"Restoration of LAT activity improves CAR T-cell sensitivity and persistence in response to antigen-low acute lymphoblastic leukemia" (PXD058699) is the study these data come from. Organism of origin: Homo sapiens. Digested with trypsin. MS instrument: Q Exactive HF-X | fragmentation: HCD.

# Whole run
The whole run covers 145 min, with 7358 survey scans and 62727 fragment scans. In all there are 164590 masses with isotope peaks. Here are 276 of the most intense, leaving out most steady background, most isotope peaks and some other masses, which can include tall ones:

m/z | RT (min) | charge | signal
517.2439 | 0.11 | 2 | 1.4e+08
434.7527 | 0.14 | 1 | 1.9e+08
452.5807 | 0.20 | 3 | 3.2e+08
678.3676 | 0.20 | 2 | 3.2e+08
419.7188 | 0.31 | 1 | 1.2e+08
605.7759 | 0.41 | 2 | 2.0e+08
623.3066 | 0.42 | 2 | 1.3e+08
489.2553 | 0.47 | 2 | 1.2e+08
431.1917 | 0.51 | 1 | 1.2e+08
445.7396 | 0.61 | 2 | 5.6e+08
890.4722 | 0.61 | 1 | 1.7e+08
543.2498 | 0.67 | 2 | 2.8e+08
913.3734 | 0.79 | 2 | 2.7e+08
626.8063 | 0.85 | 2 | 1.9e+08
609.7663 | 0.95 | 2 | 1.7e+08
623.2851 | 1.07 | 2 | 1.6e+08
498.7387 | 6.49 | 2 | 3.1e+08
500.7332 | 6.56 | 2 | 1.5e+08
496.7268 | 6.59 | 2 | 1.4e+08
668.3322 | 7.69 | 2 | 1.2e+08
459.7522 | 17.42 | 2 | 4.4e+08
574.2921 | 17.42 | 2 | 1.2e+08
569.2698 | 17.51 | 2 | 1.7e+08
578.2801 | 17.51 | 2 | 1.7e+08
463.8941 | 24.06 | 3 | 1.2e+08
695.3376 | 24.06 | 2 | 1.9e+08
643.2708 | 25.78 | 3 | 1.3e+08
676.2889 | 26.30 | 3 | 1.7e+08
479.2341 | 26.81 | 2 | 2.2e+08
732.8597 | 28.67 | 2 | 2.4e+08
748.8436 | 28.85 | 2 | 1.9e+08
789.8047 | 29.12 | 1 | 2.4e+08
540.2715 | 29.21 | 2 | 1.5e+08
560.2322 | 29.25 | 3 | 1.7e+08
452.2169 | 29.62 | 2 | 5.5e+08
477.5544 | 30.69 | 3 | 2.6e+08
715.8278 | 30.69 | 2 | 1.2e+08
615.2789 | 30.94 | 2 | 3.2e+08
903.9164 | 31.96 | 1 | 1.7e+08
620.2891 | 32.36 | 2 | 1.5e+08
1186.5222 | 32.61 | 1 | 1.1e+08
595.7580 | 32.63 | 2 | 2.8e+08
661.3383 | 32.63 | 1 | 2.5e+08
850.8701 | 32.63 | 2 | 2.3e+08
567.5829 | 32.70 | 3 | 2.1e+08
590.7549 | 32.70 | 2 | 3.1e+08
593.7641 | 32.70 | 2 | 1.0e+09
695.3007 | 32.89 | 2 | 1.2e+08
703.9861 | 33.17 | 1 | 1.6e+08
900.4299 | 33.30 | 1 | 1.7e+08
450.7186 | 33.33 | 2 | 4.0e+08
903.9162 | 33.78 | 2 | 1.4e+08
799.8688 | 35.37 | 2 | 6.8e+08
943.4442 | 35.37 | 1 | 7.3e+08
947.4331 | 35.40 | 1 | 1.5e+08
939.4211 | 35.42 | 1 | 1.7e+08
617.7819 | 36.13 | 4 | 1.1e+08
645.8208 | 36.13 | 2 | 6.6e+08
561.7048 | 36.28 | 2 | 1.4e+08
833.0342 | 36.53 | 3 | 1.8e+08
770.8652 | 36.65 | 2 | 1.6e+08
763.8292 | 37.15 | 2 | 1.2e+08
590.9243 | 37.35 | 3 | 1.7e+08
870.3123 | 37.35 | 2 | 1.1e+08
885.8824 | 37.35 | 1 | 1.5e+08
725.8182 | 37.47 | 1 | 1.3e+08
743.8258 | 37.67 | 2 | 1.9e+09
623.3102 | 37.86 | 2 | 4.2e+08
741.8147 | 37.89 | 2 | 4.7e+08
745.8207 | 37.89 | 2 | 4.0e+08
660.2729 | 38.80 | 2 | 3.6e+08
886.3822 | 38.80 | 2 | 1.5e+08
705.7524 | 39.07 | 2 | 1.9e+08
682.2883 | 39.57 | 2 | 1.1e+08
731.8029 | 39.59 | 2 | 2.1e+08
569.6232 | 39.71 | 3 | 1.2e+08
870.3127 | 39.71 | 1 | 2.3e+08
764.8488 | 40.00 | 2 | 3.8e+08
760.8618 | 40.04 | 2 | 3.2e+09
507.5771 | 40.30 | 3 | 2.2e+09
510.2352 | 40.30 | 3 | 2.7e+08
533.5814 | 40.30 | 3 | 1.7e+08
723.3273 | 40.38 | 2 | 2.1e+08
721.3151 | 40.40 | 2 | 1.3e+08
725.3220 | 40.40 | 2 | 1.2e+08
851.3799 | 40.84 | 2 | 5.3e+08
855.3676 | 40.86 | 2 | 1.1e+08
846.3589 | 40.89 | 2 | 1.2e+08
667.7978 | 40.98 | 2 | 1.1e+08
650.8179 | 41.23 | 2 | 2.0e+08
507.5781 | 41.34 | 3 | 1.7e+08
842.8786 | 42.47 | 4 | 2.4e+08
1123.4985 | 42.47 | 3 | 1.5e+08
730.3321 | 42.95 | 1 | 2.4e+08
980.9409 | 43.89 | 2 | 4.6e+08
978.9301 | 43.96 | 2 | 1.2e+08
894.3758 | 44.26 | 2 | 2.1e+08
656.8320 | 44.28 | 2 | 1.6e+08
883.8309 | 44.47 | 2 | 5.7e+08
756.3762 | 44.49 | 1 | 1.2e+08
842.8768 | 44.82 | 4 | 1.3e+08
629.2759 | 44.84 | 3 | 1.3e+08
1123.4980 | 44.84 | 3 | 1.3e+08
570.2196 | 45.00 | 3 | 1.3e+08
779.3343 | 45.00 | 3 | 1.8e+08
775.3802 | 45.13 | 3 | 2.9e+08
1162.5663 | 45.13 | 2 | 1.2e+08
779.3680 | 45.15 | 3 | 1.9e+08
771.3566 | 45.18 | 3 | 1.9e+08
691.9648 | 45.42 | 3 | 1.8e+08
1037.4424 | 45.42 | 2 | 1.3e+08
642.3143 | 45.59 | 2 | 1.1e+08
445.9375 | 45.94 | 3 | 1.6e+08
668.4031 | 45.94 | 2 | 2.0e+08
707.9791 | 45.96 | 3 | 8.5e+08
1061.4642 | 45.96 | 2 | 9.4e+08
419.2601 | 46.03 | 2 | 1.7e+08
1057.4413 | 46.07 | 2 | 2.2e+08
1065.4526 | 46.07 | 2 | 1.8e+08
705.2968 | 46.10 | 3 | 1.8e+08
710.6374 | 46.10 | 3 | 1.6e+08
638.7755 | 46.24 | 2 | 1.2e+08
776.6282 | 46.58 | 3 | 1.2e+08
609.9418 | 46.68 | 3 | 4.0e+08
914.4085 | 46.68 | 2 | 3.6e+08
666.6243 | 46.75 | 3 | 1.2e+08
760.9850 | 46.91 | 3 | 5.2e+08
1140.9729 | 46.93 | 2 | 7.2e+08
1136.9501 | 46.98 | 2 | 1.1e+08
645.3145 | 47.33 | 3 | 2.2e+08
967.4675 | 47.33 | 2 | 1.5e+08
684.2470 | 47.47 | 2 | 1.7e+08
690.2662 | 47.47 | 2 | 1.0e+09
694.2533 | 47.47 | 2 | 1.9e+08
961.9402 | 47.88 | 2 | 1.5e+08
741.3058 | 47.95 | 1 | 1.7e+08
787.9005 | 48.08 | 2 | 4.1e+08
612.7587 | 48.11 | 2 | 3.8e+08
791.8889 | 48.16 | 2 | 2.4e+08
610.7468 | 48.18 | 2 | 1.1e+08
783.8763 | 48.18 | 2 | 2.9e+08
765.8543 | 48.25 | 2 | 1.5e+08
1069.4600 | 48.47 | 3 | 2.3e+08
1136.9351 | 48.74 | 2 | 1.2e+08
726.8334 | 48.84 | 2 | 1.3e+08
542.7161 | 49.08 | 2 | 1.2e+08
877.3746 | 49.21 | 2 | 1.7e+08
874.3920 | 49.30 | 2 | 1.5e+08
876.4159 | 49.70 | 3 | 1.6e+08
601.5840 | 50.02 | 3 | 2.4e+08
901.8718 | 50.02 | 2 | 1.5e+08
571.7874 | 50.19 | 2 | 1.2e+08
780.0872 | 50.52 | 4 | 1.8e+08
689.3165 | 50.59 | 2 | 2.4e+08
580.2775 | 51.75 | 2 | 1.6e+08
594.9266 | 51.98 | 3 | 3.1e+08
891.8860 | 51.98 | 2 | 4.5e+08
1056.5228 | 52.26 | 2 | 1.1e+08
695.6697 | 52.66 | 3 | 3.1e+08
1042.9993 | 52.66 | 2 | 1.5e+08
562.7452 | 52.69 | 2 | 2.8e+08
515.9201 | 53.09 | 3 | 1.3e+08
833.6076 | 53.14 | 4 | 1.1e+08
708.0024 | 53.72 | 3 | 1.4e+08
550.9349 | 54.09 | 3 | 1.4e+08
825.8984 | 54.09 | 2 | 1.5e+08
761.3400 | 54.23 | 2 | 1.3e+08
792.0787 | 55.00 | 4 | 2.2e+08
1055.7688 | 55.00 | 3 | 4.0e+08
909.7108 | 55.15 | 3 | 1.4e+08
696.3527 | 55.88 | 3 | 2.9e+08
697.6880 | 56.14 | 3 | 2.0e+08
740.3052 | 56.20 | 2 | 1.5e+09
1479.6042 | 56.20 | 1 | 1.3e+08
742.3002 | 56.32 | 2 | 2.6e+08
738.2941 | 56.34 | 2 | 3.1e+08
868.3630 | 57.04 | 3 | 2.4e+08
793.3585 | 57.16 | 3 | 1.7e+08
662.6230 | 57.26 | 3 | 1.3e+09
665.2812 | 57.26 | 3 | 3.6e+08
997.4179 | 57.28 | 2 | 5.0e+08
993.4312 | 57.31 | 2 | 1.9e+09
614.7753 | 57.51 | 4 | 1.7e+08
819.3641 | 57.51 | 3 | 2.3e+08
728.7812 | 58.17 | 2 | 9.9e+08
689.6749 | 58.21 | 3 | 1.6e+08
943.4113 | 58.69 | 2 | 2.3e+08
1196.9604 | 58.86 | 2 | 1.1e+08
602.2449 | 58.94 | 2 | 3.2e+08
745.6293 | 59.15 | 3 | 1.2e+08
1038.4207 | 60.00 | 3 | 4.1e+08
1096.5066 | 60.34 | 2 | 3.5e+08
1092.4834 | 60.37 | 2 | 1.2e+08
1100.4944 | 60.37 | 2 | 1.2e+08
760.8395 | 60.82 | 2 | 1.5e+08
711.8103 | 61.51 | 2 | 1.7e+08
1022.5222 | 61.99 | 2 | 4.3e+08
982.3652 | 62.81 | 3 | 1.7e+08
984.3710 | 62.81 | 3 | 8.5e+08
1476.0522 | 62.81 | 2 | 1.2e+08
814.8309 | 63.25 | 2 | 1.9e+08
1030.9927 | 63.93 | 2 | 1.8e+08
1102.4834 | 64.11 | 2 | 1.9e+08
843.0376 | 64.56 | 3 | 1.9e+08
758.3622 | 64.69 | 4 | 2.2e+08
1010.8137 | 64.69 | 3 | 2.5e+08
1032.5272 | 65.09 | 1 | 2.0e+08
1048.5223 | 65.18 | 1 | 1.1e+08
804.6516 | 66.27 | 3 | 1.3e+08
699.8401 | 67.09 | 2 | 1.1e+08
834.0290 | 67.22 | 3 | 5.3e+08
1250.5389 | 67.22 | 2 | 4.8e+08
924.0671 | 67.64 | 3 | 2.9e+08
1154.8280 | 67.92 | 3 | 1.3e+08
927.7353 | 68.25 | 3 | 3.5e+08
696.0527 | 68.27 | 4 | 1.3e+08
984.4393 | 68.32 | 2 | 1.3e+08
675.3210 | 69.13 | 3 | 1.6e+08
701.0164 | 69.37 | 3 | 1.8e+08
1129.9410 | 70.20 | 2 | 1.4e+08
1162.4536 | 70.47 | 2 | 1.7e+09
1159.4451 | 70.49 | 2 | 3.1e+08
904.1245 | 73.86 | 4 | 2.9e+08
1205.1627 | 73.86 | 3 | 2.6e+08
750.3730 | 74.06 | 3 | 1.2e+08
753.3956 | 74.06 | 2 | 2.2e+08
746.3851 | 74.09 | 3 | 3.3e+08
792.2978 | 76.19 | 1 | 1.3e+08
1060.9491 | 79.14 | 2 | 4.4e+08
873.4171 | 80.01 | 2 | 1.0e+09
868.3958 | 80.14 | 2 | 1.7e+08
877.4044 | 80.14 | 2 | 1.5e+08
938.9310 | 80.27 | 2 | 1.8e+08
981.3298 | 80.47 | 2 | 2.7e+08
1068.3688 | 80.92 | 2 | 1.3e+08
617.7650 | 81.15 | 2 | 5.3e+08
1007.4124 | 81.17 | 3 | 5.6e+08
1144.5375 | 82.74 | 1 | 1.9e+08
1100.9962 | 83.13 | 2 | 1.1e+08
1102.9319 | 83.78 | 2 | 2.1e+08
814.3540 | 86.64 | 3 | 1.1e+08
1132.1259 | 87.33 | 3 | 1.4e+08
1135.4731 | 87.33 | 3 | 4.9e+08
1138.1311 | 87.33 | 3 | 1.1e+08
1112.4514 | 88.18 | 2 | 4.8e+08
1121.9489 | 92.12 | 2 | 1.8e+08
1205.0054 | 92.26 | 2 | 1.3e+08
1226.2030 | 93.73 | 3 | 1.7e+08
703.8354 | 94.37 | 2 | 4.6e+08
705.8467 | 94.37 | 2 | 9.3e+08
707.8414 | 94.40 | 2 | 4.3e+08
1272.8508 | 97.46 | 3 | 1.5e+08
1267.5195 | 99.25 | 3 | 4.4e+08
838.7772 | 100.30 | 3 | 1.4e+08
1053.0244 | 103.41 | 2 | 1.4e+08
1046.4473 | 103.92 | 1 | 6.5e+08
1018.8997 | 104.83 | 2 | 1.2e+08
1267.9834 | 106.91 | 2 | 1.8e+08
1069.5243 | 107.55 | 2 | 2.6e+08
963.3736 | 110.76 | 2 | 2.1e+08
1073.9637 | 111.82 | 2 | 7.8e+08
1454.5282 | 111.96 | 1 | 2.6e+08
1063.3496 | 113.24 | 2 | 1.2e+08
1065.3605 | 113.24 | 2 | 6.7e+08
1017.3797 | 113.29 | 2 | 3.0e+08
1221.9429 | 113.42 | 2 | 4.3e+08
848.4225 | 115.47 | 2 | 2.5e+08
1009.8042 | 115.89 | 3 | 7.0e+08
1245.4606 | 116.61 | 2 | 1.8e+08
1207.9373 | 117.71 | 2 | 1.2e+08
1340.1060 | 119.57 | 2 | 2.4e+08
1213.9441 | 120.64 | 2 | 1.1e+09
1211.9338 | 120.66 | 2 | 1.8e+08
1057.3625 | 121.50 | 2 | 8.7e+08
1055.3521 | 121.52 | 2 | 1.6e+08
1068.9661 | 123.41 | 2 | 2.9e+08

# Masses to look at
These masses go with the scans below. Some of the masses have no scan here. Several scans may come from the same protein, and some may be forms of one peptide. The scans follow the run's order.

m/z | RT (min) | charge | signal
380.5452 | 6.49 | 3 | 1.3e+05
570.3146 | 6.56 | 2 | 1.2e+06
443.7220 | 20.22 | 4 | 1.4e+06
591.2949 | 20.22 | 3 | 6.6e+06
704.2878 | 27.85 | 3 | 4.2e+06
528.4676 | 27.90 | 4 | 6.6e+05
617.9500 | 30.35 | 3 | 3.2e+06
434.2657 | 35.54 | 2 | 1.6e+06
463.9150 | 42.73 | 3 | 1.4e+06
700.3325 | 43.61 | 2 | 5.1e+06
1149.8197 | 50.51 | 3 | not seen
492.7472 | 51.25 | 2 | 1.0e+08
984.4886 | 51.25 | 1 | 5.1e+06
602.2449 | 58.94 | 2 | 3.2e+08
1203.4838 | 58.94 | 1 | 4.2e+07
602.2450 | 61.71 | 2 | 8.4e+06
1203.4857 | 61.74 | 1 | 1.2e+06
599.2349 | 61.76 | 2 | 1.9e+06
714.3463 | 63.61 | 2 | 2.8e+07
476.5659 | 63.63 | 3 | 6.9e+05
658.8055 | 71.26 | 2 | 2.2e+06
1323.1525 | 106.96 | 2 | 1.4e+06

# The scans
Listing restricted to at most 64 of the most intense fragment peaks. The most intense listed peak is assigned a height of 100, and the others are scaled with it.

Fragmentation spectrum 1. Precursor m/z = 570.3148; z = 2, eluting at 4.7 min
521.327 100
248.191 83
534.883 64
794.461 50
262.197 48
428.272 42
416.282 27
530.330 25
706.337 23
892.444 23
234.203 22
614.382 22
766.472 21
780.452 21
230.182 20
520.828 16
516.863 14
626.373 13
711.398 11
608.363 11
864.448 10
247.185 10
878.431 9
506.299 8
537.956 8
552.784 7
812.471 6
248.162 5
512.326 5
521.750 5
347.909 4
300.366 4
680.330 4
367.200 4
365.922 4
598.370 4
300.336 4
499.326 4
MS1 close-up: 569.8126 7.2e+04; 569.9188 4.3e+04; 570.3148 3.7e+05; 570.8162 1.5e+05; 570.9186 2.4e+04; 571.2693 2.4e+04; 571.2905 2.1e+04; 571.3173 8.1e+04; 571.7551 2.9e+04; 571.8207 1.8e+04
Peak assignments: 248.19 is y2 +PK(+4); 416.28 is y4 +PA; 614.38 is y6 +PT; 878.43 is y8 +PS(ph); 262.20 is b2 +R(+6)V; 892.44 is b8; 230.18 is y2-H2O; 780.45 is y8-H3PO4; 428.27 is b4-H3PO4; 626.37 is b6-H3PO4; 706.34 is b6-H2O; 794.46 is b8-H3PO4; 234.20 is a2; 864.45 is a8; 521.33 is prec-H3PO4²⁺; 367.20 is internal PTPA
Sequence: R(+6)VPS(ph)PTPAPK(+4) - likely

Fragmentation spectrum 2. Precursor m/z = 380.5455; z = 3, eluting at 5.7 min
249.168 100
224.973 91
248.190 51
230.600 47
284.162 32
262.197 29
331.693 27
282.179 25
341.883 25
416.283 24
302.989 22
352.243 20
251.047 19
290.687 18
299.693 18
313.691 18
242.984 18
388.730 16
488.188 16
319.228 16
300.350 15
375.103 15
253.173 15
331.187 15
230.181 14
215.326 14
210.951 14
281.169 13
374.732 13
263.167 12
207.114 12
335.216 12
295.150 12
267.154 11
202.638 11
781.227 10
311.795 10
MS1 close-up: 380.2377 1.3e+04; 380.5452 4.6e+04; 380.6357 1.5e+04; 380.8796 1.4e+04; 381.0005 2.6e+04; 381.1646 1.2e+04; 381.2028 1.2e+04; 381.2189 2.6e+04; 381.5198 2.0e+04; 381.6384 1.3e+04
Peak assignments: 248.19 is y2 +PK(+4); 319.23 is y3 +A; 416.28 is y4 +P; 262.20 is b2 +R(+6)V; 230.18 is y2-H2O; 263.17 is b5-H3PO4²⁺; 313.69 is b6-H3PO4²⁺
Sequence: R(+6)VPS(ph)PTPAPK(+4) - likely; alternatively R(+6)VPSPT(ph)PAPK(+4) - unlikely
Positional isomers that this scan does not fully resolve.

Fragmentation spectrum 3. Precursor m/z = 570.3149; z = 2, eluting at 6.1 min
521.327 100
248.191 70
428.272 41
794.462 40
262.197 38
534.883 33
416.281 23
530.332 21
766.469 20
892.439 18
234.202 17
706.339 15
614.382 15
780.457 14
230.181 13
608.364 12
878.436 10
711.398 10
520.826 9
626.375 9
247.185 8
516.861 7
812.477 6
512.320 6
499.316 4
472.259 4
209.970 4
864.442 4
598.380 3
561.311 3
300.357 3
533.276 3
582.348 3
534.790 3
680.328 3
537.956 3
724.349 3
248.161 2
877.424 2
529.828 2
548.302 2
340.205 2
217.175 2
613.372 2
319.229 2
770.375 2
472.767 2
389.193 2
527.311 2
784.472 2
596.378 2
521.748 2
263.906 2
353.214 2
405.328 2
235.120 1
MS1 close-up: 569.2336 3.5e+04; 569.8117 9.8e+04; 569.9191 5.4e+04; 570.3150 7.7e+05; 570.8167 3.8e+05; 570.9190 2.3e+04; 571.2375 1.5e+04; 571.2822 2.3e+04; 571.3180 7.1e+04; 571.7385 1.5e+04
Peak assignments: 248.19 is y2 +PK(+4); 319.23 is y3 +A; 416.28 is y4 +P; 614.38 is y6 +PT; 878.44 is y8 +PS(ph); 262.20 is b2 +R(+6)V; 724.35 is b6; 892.44 is b8 +PA; 230.18 is y2-H2O; 499.32 is y5-H2O; 780.46 is y8-H3PO4; 428.27 is b4-H3PO4; 626.38 is b6-H3PO4; 706.34 is b6-H2O; 794.46 is b8-H3PO4; 234.20 is a2; 864.44 is a8; 521.33 is prec-H3PO4²⁺; 561.31 is prec-H2O²⁺
Sequence: R(+6)VPS(ph)PTPAPK(+4) - confident

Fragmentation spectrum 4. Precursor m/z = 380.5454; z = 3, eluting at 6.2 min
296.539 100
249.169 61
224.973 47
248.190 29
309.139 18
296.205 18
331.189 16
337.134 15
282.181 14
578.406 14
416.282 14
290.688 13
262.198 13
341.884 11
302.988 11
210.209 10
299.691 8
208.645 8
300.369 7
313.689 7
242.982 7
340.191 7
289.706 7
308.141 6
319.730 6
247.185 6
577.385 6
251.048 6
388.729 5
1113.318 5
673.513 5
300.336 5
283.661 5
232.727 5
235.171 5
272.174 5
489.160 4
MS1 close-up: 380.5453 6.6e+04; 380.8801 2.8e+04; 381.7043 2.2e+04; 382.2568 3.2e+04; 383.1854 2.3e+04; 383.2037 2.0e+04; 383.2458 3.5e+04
Peak assignments: 248.19 is y2 +PK(+4); 416.28 is y4 +PA; 208.65 is y4²⁺; 262.20 is b2 +R(+6)V; 313.69 is b6-H3PO4²⁺
Sequence: R(+6)VPS(ph)PTPAPK(+4) - unlikely; alternatively R(+6)VPSPT(ph)PAPK(+4) - unlikely
Positional isomers that this scan does not fully resolve.

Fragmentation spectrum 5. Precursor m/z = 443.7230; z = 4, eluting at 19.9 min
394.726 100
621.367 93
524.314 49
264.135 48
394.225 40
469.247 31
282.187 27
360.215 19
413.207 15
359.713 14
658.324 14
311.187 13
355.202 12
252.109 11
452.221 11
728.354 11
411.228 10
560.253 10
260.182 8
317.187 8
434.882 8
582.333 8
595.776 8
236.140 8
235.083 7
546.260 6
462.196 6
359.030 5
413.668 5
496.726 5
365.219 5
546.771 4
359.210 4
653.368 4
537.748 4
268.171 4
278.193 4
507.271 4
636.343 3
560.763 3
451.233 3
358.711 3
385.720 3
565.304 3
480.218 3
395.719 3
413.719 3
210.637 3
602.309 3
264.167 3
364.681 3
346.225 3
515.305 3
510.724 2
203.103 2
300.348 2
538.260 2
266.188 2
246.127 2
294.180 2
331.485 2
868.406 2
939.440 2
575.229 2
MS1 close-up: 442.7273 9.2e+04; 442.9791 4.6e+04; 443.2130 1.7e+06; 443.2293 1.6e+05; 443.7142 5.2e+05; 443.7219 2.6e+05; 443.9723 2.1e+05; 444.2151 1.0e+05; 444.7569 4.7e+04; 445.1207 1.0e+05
Peak assignments: 268.17 is y2 +SR(+6); 355.20 is y3 +S; 469.25 is y4 +N; 582.33 is y5 +L; 653.37 is y6 +A; 252.11 is b2 +NH; 413.67 is b7²⁺; 462.20 is b8²⁺ +P; 510.72 is b9²⁺ +P; 560.25 is b10²⁺ +V; 595.78 is b11²⁺ +A; 451.23 is y4-H2O; 452.22 is y4-NH3; 565.30 is y5-NH3; 636.34 is y6-NH3; 235.08 is b2-NH3; 728.35 is b7-H3PO4; 364.68 is b7-H3PO4²⁺; 413.21 is b8-H3PO4²⁺; 294.18 is internal PPV; 365.22 is internal PPVA
Sequence: NHS(ph)GSR(+6)TPPVALNSSR(+6) - possible; alternatively NHSGS(ph)R(+6)TPPVALNSSR(+6) - unlikely; alternatively NHSGSR(+6)T(ph)PPVALNSSR(+6) - unlikely
Positional isomers that this scan does not fully resolve.

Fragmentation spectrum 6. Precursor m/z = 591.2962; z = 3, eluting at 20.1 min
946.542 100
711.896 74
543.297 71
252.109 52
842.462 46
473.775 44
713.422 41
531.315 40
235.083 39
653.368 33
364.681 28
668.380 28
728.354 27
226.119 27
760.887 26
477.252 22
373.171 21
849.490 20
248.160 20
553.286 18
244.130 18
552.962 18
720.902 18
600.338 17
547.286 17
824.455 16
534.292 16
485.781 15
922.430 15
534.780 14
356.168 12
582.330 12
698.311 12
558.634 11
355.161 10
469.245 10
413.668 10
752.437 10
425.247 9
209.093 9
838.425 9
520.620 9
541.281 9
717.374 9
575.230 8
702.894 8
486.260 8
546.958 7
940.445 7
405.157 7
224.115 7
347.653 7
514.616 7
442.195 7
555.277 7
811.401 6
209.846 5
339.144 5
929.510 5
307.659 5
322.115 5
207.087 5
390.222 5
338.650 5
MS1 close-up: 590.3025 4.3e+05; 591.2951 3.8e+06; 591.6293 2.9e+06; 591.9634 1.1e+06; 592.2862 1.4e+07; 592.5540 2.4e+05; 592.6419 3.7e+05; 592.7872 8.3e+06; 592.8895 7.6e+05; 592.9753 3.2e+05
Peak assignments: 469.25 is y4; 582.33 is y5 +L; 653.37 is y6 +A; 752.44 is y7 +V; 849.49 is y8 +P; 425.25 is y8²⁺; 946.54 is y9 +P; 473.78 is y9²⁺; 717.37 is y13²⁺; 760.89 is y14²⁺ +S; 252.11 is b2 +NH; 339.14 is b3 +S; 413.67 is b7²⁺; 226.12 is y4-H2O²⁺; 929.51 is y9-NH3; 668.38 is y13-H3PO4²⁺; 711.90 is y14-H3PO4²⁺; 235.08 is b2-NH3; 322.12 is b3-NH3; 728.35 is b7-H3PO4; 364.68 is b7-H3PO4²⁺; 405.16 is b7-NH3²⁺; 224.12 is a2; 558.63 is prec-H3PO4³⁺
Sequence: NHSGS(ph)R(+6)TPPVALNSSR(+6) - possible; alternatively NHSGSR(+6)T(ph)PPVALNSSR(+6) - possible
Positional isomers that this scan does not fully resolve.

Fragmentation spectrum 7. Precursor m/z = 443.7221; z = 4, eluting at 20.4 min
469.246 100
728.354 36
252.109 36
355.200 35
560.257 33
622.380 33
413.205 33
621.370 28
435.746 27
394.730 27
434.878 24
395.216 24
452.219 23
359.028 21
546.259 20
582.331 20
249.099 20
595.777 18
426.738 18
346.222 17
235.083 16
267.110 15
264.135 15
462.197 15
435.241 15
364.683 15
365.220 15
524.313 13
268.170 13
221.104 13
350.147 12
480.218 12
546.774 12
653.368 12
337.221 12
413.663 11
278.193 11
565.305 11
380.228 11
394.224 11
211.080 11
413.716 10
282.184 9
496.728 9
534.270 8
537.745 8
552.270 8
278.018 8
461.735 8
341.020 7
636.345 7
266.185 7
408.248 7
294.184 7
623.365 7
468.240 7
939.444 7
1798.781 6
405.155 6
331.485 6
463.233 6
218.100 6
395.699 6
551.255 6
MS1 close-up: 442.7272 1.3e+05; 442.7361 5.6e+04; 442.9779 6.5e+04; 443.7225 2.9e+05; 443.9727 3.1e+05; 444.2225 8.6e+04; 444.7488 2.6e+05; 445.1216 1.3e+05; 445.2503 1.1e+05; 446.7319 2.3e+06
Peak assignments: 268.17 is y2 +SR(+6); 355.20 is y3 +S; 469.25 is y4 +N; 582.33 is y5 +L; 653.37 is y6 +A; 252.11 is b2 +NH; 413.66 is b7²⁺; 462.20 is b8²⁺ +P; 560.26 is b10²⁺ +PV; 595.78 is b11²⁺ +A; 452.22 is y4-NH3; 565.31 is y5-NH3; 636.35 is y6-NH3; 235.08 is b2-NH3; 728.35 is b7-H3PO4; 364.68 is b7-H3PO4²⁺; 405.16 is b7-NH3²⁺; 413.21 is b8-H3PO4²⁺; 461.74 is b9-H3PO4²⁺; 551.26 is b10-H2O²⁺; 294.18 is internal PPV; 365.22 is internal PPVA
Sequence: NHS(ph)GSR(+6)TPPVALNSSR(+6) - possible; alternatively NHSGS(ph)R(+6)TPPVALNSSR(+6) - possible; alternatively NHSGSR(+6)T(ph)PPVALNSSR(+6) - unlikely
Positional isomers that this scan does not fully resolve.

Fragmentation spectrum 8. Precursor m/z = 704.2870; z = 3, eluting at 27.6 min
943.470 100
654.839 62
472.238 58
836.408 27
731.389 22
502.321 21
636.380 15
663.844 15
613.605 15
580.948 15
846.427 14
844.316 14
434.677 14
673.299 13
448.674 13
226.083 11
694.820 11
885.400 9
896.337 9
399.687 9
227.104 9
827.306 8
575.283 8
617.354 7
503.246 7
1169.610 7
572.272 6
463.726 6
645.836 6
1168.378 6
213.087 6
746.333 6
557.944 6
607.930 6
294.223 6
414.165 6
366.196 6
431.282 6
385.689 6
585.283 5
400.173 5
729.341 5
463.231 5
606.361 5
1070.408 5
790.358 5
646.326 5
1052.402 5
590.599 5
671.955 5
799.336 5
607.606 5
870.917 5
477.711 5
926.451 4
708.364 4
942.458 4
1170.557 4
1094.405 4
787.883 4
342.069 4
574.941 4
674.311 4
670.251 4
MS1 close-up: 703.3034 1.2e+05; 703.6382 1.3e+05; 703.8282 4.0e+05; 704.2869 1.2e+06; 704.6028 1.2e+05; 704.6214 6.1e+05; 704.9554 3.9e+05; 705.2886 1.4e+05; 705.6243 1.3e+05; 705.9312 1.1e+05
Peak assignments: 294.22 is y2 +LR(+6); 431.28 is y3 +H; 502.32 is y4 +A; 617.35 is y5 +D; 731.39 is y6 +N; 366.20 is y6²⁺; 846.43 is y7 +D; 943.47 is y8 +P; 472.24 is y8²⁺; 585.28 is y10²⁺ +PE; 885.40 is y14²⁺; 590.60 is y14³⁺; 342.07 is b3 +SSS(ph); 1168.38 is b9; 926.45 is y8-NH3; 463.23 is y8-H2O²⁺; 463.73 is y8-NH3²⁺; 787.88 is y13-H3PO4²⁺; 836.41 is y14-H3PO4²⁺; 844.32 is b7-H3PO4; 1070.41 is b9-H3PO4; 213.09 is internal PD; 227.10 is internal PE
Sequence: SSS(ph)PC(cam)R(+6)T(ph)PEPDNDAHLR(+6) - possible; alternatively S(ph)SSPC(cam)R(+6)T(ph)PEPDNDAHLR(+6) - unlikely; alternatively SS(ph)SPC(cam)R(+6)T(ph)PEPDNDAHLR(+6) - unlikely
Positional isomers that this scan does not fully resolve.

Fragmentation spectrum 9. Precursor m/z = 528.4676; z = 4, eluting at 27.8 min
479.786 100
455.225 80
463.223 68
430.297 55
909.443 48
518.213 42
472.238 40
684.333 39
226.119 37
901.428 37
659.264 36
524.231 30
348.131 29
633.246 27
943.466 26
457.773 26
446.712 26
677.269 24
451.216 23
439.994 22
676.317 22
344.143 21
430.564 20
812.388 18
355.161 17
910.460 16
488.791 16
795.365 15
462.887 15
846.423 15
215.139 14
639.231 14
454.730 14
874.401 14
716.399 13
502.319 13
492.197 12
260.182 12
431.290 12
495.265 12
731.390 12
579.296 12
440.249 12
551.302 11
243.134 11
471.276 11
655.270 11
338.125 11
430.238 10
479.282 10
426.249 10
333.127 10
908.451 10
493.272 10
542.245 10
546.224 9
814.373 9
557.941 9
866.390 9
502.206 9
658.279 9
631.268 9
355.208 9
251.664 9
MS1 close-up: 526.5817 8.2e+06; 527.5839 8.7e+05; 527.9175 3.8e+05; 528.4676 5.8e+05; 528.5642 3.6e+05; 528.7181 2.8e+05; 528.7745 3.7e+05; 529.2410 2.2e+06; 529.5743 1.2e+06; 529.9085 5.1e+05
Peak assignments: 502.32 is y4; 251.66 is y4²⁺; 731.39 is y6 +ND; 846.42 is y7 +D; 943.47 is y8 +P; 472.24 is y8²⁺
Sequence: SSS(ph)PC(cam)R(+6)T(ph)PEPDNDAHLR(+6) - unlikely; alternatively SS(ph)S(ph)PC(cam)R(+6)TPEPDNDAHLR(+6) - unlikely; alternatively SS(ph)SPC(cam)R(+6)T(ph)PEPDNDAHLR(+6) - unlikely; alternatively S(ph)SSPC(cam)R(+6)T(ph)PEPDNDAHLR(+6) - unlikely
Positional isomers that this scan does not fully resolve.

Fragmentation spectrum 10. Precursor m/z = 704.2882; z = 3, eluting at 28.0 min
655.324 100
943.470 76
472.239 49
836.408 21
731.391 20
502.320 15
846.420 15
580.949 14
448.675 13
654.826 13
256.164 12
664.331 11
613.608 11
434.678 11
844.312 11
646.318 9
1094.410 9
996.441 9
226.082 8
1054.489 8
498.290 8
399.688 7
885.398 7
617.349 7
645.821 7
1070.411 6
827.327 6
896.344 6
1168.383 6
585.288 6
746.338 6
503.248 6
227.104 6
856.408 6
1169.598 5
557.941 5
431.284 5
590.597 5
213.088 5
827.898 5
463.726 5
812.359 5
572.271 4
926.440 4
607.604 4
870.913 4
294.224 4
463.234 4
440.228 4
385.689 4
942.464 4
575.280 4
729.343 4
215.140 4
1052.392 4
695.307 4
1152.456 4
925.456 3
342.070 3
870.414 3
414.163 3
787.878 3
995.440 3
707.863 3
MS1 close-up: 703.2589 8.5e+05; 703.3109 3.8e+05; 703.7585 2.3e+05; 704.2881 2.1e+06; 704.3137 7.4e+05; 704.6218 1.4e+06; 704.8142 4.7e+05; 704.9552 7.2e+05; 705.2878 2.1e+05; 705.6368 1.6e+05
Peak assignments: 294.22 is y2 +LR(+6); 431.28 is y3 +H; 502.32 is y4 +A; 617.35 is y5 +D; 731.39 is y6 +N; 846.42 is y7 +D; 943.47 is y8 +P; 472.24 is y8²⁺; 585.29 is y10²⁺ +PE; 885.40 is y14²⁺; 590.60 is y14³⁺; 342.07 is b3 +SSS(ph); 1168.38 is b9; 925.46 is y8-H2O; 926.44 is y8-NH3; 463.23 is y8-H2O²⁺; 463.73 is y8-NH3²⁺; 707.86 is y12-H3PO4²⁺; 787.88 is y13-H3PO4²⁺; 836.41 is y14-H3PO4²⁺; 844.31 is b7-H3PO4; 1070.41 is b9-H3PO4; 213.09 is internal PD; 227.10 is internal PE; 827.33 is internal PC(cam)R(+6)T(ph)PE
Sequence: SSS(ph)PC(cam)R(+6)T(ph)PEPDNDAHLR(+6) - possible; alternatively S(ph)SSPC(cam)R(+6)T(ph)PEPDNDAHLR(+6) - unlikely; alternatively SS(ph)SPC(cam)R(+6)T(ph)PEPDNDAHLR(+6) - unlikely
Positional isomers that this scan does not fully resolve.

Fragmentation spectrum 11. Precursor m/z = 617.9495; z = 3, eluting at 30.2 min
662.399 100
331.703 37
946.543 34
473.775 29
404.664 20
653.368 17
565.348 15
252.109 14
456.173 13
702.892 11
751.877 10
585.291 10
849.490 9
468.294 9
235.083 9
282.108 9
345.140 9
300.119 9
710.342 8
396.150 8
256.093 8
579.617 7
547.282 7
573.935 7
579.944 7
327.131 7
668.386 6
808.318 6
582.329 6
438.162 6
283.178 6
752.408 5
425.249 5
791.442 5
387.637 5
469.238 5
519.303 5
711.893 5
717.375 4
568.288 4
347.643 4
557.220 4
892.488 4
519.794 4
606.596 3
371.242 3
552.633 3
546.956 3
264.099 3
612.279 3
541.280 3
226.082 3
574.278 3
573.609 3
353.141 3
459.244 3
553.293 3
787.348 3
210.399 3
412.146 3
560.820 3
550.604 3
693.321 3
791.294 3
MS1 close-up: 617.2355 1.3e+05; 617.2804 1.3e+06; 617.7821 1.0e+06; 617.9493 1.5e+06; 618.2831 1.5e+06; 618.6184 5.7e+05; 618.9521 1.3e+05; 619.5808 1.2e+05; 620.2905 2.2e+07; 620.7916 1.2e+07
Peak assignments: 582.33 is y5; 653.37 is y6 +A; 849.49 is y8 +PV; 425.25 is y8²⁺; 946.54 is y9 +P; 473.78 is y9²⁺; 717.38 is y13²⁺; 252.11 is b2 +NH; 668.39 is y13-H3PO4²⁺; 751.88 is y14-H3PO4²⁺; 235.08 is b2-NH3; 808.32 is b7-H3PO4; 404.66 is b7-H3PO4²⁺; 585.29 is prec-H3PO4³⁺; 612.28 is prec-NH3³⁺
Sequence: NHS(ph)GSR(+6)T(ph)PPVALNSSR(+6) - possible; alternatively NHS(ph)GS(ph)R(+6)TPPVALNSSR(+6) - unlikely
Positional isomers that this scan does not fully resolve.

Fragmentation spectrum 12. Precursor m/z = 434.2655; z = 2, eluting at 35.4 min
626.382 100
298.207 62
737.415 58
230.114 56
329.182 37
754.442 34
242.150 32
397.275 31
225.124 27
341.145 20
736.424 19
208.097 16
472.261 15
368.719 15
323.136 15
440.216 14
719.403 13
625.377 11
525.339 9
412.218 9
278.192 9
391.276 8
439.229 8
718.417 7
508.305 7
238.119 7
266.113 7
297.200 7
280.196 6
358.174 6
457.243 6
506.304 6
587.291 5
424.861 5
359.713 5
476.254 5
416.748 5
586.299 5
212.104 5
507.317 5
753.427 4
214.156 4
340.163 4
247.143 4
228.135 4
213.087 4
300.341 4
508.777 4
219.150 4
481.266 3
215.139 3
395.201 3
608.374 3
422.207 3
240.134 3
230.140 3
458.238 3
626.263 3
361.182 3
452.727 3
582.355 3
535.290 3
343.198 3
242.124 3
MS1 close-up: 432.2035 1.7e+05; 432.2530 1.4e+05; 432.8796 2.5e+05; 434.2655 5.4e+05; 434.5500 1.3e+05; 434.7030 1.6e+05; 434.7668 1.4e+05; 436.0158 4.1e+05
Peak assignments: 298.21 is y2 +FK(+4); 397.28 is y3 +V; 525.34 is y4 +Q; 626.38 is y5 +T; 754.44 is y6 +Q; 242.15 is b2 +LQ; 343.20 is b3 +T; 280.20 is y2-H2O; 508.31 is y4-NH3; 608.37 is y5-H2O; 736.42 is y6-H2O; 737.42 is y6-NH3; 368.72 is y6-H2O²⁺; 225.12 is b2-NH3; 214.16 is a2; 212.10 is internal QT-H2O; 219.15 is internal VF-CO; 228.14 is internal QV; 230.11 is internal QT; 247.14 is internal VF; 329.18 is internal TQV; 340.16 is internal QTQ-H2O; 358.17 is internal QTQ; 457.24 is internal QTQV; 476.25 is internal TQVF
Sequence: LQTQVFK(+4) - confident

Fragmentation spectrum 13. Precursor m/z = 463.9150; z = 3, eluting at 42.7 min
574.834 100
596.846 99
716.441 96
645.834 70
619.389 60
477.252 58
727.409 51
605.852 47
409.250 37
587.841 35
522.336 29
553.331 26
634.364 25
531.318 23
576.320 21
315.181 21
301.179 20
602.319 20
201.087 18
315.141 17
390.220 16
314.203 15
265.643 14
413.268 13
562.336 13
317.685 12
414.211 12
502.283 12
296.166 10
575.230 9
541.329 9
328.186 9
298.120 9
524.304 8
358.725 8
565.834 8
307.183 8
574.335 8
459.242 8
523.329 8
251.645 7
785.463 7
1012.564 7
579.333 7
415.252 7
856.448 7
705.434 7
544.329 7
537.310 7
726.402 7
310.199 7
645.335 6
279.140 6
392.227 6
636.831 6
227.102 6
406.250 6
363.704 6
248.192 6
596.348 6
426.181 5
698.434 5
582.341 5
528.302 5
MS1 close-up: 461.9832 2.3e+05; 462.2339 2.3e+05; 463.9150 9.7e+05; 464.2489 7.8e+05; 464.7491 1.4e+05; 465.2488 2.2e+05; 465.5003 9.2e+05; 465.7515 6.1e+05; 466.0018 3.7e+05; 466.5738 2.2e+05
Peak assignments: 296.17 is y2 +DR(+6); 409.25 is y3 +L; 522.34 is y4 +L; 619.39 is y5 +P; 310.20 is y5²⁺; 716.44 is y6 +P; 358.73 is y6²⁺; 602.32 is y10²⁺; 645.83 is y11²⁺ +S; 406.25 is b4; 279.14 is y2-NH3; 392.23 is y3-NH3; 698.43 is y6-H2O; 785.46 is y7-H3PO4; 553.33 is y10-H3PO4²⁺; 596.85 is y11-H3PO4²⁺; 636.83 is y11-H2O²⁺; 576.32 is b6-H3PO4; 307.18 is internal SGR(+6)
Sequence: VSGR(+6)TS(ph)PPLLDR(+6) - probable; alternatively VSGR(+6)T(ph)SPPLLDR(+6) - unlikely
Positional isomers that this scan does not fully resolve.

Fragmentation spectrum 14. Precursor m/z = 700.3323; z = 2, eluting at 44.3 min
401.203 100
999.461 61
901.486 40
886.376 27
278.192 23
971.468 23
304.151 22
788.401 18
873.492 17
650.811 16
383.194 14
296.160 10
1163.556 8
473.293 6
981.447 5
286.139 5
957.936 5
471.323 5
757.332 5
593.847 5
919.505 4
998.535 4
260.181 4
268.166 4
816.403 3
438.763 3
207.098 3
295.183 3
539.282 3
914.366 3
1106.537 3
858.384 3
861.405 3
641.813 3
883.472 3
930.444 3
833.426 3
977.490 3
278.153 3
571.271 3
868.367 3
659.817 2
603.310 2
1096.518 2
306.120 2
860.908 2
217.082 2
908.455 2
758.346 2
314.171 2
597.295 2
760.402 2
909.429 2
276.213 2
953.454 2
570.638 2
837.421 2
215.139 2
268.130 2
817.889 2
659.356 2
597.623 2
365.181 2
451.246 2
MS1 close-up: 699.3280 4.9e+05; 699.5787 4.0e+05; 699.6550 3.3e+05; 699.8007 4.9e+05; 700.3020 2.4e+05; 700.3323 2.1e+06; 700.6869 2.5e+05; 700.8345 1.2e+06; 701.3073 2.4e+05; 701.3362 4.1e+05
Peak assignments: 207.10 is y2 +TS; 304.15 is y3 +P; 401.20 is y4 +P; 276.21 is b2 +LR(+6); 571.27 is b4 +QS(ph); 757.33 is b6 +GE; 886.38 is b7 +E; 999.46 is b8 +L; 1096.52 is b9 +P; 286.14 is y3-H2O; 383.19 is y4-H2O; 473.29 is b4-H3PO4; 659.36 is b6-H3PO4; 788.40 is b7-H3PO4; 868.37 is b7-H2O; 901.49 is b8-H3PO4; 981.45 is b8-H2O; 451.25 is b8-H3PO4²⁺; 998.54 is b9-H3PO4; 858.38 is a7; 971.47 is a8; 278.15 is internal PPT-H2O; 296.16 is internal PPT
Sequence: LR(+6)QS(ph)GEELPPTS - confident

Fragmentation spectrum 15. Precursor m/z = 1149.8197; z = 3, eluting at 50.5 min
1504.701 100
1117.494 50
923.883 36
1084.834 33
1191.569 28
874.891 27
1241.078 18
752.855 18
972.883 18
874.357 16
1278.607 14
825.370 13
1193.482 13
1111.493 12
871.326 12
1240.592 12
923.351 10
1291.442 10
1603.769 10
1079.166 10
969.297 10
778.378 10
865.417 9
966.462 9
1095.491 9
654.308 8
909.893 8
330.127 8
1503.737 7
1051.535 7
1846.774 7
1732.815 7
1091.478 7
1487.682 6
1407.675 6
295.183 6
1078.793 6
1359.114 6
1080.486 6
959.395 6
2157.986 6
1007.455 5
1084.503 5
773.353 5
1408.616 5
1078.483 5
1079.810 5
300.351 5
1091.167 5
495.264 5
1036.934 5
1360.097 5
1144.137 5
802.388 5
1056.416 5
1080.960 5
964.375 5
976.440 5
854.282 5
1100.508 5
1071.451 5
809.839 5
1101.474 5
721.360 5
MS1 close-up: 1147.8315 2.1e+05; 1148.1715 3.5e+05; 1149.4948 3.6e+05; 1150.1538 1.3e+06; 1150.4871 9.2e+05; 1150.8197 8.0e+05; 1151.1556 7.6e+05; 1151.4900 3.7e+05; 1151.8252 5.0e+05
Peak assignments: -
Sequence: no peptide assigned

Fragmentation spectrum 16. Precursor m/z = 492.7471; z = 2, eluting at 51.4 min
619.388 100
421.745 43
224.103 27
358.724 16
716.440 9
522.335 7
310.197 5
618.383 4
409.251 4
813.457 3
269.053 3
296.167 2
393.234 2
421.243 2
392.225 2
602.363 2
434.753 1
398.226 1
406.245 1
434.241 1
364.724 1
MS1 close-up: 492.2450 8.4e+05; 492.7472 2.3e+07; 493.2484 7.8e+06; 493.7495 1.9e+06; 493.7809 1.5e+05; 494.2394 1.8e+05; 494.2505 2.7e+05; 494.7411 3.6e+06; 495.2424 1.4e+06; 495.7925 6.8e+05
Compared with scan 13, this peptide measures about 405.24 Da lighter. The peaks in common include that scan's y2, y3, y4, y5, y5²⁺, y6 and y6²⁺.
Peak assignments: 296.17 is y2 +DR(+6); 409.25 is y3 +L; 522.34 is y4 +L; 619.39 is y5 +P; 310.20 is y5²⁺; 716.44 is y6 +P; 358.72 is y6²⁺; 269.05 is b2 +TS(ph); 392.23 is y3-NH3; 602.36 is y5-NH3; 393.23 is y7-H3PO4²⁺
Sequence: TS(ph)PPLLDR(+6) - probable

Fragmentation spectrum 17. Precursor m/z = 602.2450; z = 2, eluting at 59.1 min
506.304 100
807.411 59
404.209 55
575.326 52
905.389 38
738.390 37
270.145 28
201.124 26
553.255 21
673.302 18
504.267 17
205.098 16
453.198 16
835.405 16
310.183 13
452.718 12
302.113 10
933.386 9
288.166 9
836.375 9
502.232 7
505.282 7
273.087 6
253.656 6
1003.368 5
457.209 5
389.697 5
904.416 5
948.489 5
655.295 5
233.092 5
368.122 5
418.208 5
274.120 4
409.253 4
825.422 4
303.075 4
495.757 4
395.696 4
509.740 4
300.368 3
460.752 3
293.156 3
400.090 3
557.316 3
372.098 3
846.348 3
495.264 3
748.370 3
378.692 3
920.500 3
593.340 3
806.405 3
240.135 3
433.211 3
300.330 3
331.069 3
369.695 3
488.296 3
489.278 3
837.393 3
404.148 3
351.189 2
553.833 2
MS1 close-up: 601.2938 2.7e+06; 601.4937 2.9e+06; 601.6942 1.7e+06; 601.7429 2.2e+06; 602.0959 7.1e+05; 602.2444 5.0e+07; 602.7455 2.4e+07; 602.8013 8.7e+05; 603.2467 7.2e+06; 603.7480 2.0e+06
Peak assignments: 310.18 is y2 +ER(+6); 409.25 is y3 +V; 506.30 is y4 +P; 253.66 is y4²⁺; 673.30 is y5 +S(ph); 836.38 is y6 +Y; 1003.37 is y7 +S(ph); 201.12 is b2 +SL; 368.12 is b3 +S(ph); 293.16 is y2-NH3; 488.30 is y4-H2O; 489.28 is y4-NH3; 575.33 is y5-H3PO4; 655.30 is y5-H2O; 288.17 is y5-H3PO4²⁺; 738.39 is y6-H3PO4; 369.70 is y6-H3PO4²⁺; 905.39 is y7-H3PO4; 453.20 is y7-H3PO4²⁺; 509.74 is y8-H3PO4²⁺; 270.15 is b3-H3PO4; 433.21 is b4-H3PO4; 553.26 is prec-H3PO4²⁺; 303.08 is internal S(ph)Y-CO; 331.07 is internal S(ph)Y
Sequence: SLS(ph)YS(ph)PVER(+6) - confident

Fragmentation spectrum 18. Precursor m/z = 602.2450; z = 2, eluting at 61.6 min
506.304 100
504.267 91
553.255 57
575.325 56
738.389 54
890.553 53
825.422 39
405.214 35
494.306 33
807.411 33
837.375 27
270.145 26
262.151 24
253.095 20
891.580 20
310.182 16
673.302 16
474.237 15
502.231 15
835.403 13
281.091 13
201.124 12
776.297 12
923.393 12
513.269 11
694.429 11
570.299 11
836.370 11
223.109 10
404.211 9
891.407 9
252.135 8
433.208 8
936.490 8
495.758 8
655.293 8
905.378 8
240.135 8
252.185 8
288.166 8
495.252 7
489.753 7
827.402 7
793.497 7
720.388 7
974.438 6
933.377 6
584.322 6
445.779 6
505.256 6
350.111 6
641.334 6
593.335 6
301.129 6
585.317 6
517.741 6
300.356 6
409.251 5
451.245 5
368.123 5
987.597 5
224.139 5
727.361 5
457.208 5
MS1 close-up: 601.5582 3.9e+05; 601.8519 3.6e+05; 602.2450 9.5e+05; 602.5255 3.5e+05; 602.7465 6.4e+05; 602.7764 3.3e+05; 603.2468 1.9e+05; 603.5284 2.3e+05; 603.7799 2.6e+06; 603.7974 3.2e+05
Same precursor as scan 17, but 2 min later. A modification may sit on another residue here, which would move the fragments between the two sites. The peaks in common include scan 17's b3, y2, y3, y4, y5 and y6.
Peak assignments: 310.18 is y2 +ER(+6); 409.25 is y3 +V; 506.30 is y4 +P; 673.30 is y5 +S(ph); 836.37 is y6 +Y; 923.39 is y7 +S; 281.09 is b2 +S(ph)L; 368.12 is b3 +S; 575.33 is y5-H3PO4; 655.29 is y5-H2O; 288.17 is y5-H3PO4²⁺; 738.39 is y6-H3PO4; 825.42 is y7-H3PO4; 270.15 is b3-H3PO4; 350.11 is b3-H2O; 433.21 is b4-H3PO4; 253.10 is a2; 553.26 is prec-H3PO4²⁺; 201.12 is internal LS
Sequence: S(ph)LSYS(ph)PVER(+6) - confident

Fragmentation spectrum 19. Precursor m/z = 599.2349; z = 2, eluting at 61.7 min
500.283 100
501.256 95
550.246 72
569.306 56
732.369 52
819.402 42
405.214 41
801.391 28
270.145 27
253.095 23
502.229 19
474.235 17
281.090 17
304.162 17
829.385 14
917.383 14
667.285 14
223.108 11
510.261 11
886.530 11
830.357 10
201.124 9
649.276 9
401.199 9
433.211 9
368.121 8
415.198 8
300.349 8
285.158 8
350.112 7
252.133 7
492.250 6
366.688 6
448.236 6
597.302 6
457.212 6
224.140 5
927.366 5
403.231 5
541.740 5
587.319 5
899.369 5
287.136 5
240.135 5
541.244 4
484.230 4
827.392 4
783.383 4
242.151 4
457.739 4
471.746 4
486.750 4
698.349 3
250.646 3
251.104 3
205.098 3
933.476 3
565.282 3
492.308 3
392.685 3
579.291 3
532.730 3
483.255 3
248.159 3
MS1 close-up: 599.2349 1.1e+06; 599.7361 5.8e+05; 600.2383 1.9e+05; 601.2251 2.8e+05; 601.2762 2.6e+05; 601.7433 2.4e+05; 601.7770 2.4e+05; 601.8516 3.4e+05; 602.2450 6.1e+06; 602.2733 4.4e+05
Against scan 17, the neutral mass is about 6.02 Da lighter. Shared peaks include that scan's b3. Shifted by that mass, divided by the ion's charge: that scan's y2 to 304.16, y3 to 403.23, y4 to 500.28, y4²⁺ to 250.65, y5 to 667.29.
Peak assignments: 304.16 is y2 +ER; 403.23 is y3 +V; 500.28 is y4 +P; 250.65 is y4²⁺; 667.29 is y5 +S(ph); 917.38 is y7 +SY; 281.09 is b2 +S(ph)L; 368.12 is b3 +S; 287.14 is y2-NH3; 483.26 is y4-NH3; 569.31 is y5-H3PO4; 649.28 is y5-H2O; 285.16 is y5-H3PO4²⁺; 732.37 is y6-H3PO4; 366.69 is y6-H3PO4²⁺; 819.40 is y7-H3PO4; 899.37 is y7-H2O; 270.15 is b3-H3PO4; 350.11 is b3-H2O; 433.21 is b4-H3PO4; 253.10 is a2; 550.25 is prec-H3PO4²⁺; 201.12 is internal LS; 223.11 is internal SY-CO; 251.10 is internal SY
Sequence: S(ph)LSYS(ph)PVER - confident

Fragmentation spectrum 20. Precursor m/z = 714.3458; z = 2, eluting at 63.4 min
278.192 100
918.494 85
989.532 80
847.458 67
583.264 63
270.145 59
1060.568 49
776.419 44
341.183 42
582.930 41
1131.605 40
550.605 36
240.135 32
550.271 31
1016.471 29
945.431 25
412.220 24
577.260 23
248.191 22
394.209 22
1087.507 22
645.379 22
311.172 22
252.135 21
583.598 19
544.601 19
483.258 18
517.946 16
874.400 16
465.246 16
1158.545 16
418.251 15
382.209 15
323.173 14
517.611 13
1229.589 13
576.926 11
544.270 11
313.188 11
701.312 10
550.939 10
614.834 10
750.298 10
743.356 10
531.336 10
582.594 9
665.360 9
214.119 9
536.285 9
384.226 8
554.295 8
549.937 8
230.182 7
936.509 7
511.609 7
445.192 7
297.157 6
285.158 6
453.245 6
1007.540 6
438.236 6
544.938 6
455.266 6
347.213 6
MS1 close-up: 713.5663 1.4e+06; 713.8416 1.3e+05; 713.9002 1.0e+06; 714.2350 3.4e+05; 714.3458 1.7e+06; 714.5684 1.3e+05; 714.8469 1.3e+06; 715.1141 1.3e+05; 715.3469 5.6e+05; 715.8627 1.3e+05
Peak assignments: 278.19 is y2 +PR(+6); 445.19 is y3 +S(ph); 743.36 is y6 +NLA; 874.40 is y7 +M; 945.43 is y8 +A; 1016.47 is y9 +A; 1087.51 is y10 +A; 1158.55 is y11 +A; 1229.59 is y12 +A; 270.15 is b3 +TPA; 341.18 is b4 +A; 412.22 is b5 +A; 483.26 is b6 +A; 554.30 is b7 +A; 347.21 is y3-H3PO4; 418.25 is y4-H3PO4; 531.34 is y5-H3PO4; 645.38 is y6-H3PO4; 776.42 is y7-H3PO4; 847.46 is y8-H3PO4; 918.49 is y9-H3PO4; 989.53 is y10-H3PO4; 1060.57 is y11-H3PO4; 1131.61 is y12-H3PO4; 614.83 is y13-H3PO4²⁺; 252.14 is b3-H2O; 323.17 is b4-H2O; 394.21 is b5-H2O; 465.25 is b6-H2O; 536.29 is b7-H2O; 313.19 is a4; 384.23 is a5; 665.36 is prec-H3PO4²⁺; 214.12 is internal AAA; 240.14 is internal PAA; 285.16 is internal AAAA; 311.17 is internal PAAA; 382.21 is internal PAAAA; 453.25 is internal PAAAAA
Sequence: TPAAAAAMNLAS(ph)PR(+6) - confident

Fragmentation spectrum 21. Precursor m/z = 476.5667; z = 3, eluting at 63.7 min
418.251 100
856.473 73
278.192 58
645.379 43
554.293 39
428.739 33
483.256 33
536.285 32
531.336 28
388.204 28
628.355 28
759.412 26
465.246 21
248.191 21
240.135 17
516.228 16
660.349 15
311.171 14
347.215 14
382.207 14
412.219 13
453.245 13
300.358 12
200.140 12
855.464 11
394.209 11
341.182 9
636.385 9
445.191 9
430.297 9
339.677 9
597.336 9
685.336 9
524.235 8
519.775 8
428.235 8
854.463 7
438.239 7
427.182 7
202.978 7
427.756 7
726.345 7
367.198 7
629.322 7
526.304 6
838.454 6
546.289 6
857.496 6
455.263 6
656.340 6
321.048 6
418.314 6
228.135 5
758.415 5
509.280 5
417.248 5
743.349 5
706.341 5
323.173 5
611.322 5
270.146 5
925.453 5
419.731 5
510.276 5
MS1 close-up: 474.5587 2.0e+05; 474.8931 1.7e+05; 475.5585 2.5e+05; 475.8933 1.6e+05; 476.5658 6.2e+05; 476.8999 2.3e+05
Same neutral mass as scan 20, in a different charge state and at about the same time. Recurring here: that scan's b3, b4, b5, b6, b7, y2, y3 and y6.
Peak assignments: 278.19 is y2 +PR(+6); 445.19 is y3 +S(ph); 516.23 is y4 +A; 743.35 is y6 +NL; 270.15 is b3 +TPA; 341.18 is b4 +A; 412.22 is b5 +A; 483.26 is b6 +A; 554.29 is b7 +A; 685.34 is b8 +M; 347.22 is y3-H3PO4; 427.18 is y3-H2O; 418.25 is y4-H3PO4; 531.34 is y5-H3PO4; 645.38 is y6-H3PO4; 323.17 is b4-H2O; 394.21 is b5-H2O; 465.25 is b6-H2O; 536.29 is b7-H2O; 455.26 is a6; 200.14 is internal NL-CO; 228.14 is internal NL; 240.14 is internal PAA; 311.17 is internal PAAA; 382.21 is internal PAAAA; 453.25 is internal PAAAAA
Sequence: TPAAAAAMNLAS(ph)PR(+6) - confident

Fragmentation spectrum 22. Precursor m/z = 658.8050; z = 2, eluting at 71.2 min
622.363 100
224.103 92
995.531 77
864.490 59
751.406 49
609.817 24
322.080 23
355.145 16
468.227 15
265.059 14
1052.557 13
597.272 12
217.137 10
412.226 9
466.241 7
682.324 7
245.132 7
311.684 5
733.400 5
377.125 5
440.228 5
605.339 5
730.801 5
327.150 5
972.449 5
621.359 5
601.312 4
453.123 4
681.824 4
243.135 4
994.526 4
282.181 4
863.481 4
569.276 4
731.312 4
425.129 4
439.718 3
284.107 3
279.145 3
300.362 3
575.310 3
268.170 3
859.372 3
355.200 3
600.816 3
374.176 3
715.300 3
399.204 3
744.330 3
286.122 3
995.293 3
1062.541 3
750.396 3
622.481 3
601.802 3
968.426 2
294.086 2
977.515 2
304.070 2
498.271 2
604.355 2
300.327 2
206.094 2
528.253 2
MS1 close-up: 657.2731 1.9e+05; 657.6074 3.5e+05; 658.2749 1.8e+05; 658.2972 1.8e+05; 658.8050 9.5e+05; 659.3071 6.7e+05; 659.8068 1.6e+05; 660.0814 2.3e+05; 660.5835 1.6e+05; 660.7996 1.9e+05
Peak assignments: 268.17 is y2 +SR(+6); 355.20 is y3 +S; 412.23 is y4 +G; 622.36 is y6 +PL; 311.68 is y6²⁺; 751.41 is y7 +E; 864.49 is y8 +L; 995.53 is y9 +M; 498.27 is y9²⁺; 1052.56 is y10 +G; 575.31 is y11²⁺ +P; 265.06 is b2 +S(ph)P; 322.08 is b3 +G; 453.12 is b4 +M; 604.36 is y6-H2O; 605.34 is y6-NH3; 733.40 is y7-H2O; 977.52 is y9-H2O; 224.10 is b3-H3PO4; 304.07 is b3-H2O; 355.15 is b4-H3PO4; 468.23 is b5-H3PO4; 597.27 is b6-H3PO4; 294.09 is a3; 425.13 is a4; 609.82 is prec-H3PO4²⁺; 217.14 is internal ML-CO; 243.14 is internal LE; 245.13 is internal ML; 286.12 is internal PGM; 374.18 is internal MLE; 399.20 is internal PGML; 528.25 is internal PGMLE
Sequence: S(ph)PGMLEPLGSSR(+6) - confident

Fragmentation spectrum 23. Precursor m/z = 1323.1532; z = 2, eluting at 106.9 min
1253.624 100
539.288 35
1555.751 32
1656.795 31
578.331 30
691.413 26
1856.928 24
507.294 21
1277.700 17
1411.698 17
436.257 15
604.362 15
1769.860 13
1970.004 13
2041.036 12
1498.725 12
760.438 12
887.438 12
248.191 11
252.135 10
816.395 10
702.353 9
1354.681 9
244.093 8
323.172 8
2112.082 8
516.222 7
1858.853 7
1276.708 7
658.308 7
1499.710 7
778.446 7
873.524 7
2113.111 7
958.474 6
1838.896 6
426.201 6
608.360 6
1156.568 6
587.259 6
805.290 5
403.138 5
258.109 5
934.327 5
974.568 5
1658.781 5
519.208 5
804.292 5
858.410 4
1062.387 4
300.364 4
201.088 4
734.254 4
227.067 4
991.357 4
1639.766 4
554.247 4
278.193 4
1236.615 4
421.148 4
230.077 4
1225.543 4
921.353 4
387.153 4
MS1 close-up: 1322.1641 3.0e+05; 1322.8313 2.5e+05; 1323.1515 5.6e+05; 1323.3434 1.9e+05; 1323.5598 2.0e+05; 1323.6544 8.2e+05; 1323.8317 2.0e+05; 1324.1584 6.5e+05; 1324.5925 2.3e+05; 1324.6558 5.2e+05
Peak assignments: 539.29 is y5; 702.35 is y6 +Y; 816.40 is y7 +N; 887.44 is y8 +A; 958.47 is y9 +A; 1156.57 is y11 +PT; 1253.62 is y12 +P; 1354.68 is y13 +T; 1411.70 is y14 +G; 1498.73 is y15 +S; 1555.75 is y16 +G; 1656.80 is y17 +T; 1769.86 is y18 +L; 1856.93 is y19 +S; 1970.00 is y20 +L; 2041.04 is y21 +A; 2112.08 is y22 +A; 421.15 is b4; 1236.62 is y12-NH3; 1639.77 is y17-NH3; 1838.90 is y19-H2O; 252.14 is b3-H3PO4; 323.17 is b4-H3PO4; 403.14 is b4-H2O; 436.26 is b5-H3PO4; 516.22 is b5-H2O; 507.29 is b6-H3PO4; 587.26 is b6-H2O; 578.33 is b7-H3PO4; 658.31 is b7-H2O; 691.41 is b8-H3PO4; 778.45 is b9-H3PO4; 858.41 is b9-H2O
Sequence: T(ph)PAALAALSLTGSGTPPTAANYPSSSR(+6) - confident

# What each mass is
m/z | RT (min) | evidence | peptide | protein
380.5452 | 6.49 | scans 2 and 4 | R(+6)VPS(ph)PTPAPK(+4) (site uncertain) | SRRM2
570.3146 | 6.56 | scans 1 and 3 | R(+6)VPS(ph)PTPAPK(+4) | SRRM2
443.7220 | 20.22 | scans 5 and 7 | NHS(ph)GSR(+6)TPPVALNSSR(+6) (site uncertain) | SRRM2
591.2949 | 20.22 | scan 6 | NHSGS(ph)R(+6)TPPVALNSSR(+6) (site uncertain) | SRRM2
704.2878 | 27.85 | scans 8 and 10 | SSS(ph)PC(cam)R(+6)T(ph)PEPDNDAHLR(+6) (site uncertain) | USP20
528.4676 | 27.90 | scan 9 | SSS(ph)PC(cam)R(+6)T(ph)PEPDNDAHLR(+6) (only a guess) | USP20, if the peptide is right
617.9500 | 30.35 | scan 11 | NHS(ph)GSR(+6)T(ph)PPVALNSSR(+6) (site uncertain) | SRRM2
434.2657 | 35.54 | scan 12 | LQTQVFK(+4) | RPS9
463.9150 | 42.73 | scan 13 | VSGR(+6)TS(ph)PPLLDR(+6) (site uncertain) | SRRM2
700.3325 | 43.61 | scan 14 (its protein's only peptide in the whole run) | LR(+6)QS(ph)GEELPPTS | SPAG7 (rests on one peptide)
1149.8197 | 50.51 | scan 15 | no label | -
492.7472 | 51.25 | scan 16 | TS(ph)PPLLDR(+6) | SRRM2
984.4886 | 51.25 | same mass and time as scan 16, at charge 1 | TS(ph)PPLLDR(+6) | SRRM2
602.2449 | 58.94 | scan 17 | SLS(ph)YS(ph)PVER(+6) | SRRM2
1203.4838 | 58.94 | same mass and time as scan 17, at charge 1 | SLS(ph)YS(ph)PVER(+6) | SRRM2
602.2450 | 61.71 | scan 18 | S(ph)LSYS(ph)PVER(+6) | SRRM2
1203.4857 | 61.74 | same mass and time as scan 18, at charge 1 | S(ph)LSYS(ph)PVER(+6) | SRRM2
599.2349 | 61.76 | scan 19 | S(ph)LSYS(ph)PVER | SRRM2
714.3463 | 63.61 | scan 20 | TPAAAAAMNLAS(ph)PR(+6) | SRRM2
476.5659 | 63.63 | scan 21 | TPAAAAAMNLAS(ph)PR(+6) | SRRM2
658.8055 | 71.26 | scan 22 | S(ph)PGMLEPLGSSR(+6) | SRRM2
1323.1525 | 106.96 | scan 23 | T(ph)PAALAALSLTGSGTPPTAANYPSSSR(+6) | SRRM2

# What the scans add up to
- Scans 2, 3, 5, 6, 7, 11, 13, 16, 17, 18, 19, 20, 21, 22 and 23: 8 peptides of Serine/arginine repetitive matrix protein 2 (SRRM2, Q9UQ35). These scans cover residues 2098-2113, 2132-2143, 2261-2274, 2302-2328, 2393-2404, 2578-2587 and 2690-2698 of its 2752 residues. Scans 1 and 4 may belong here too.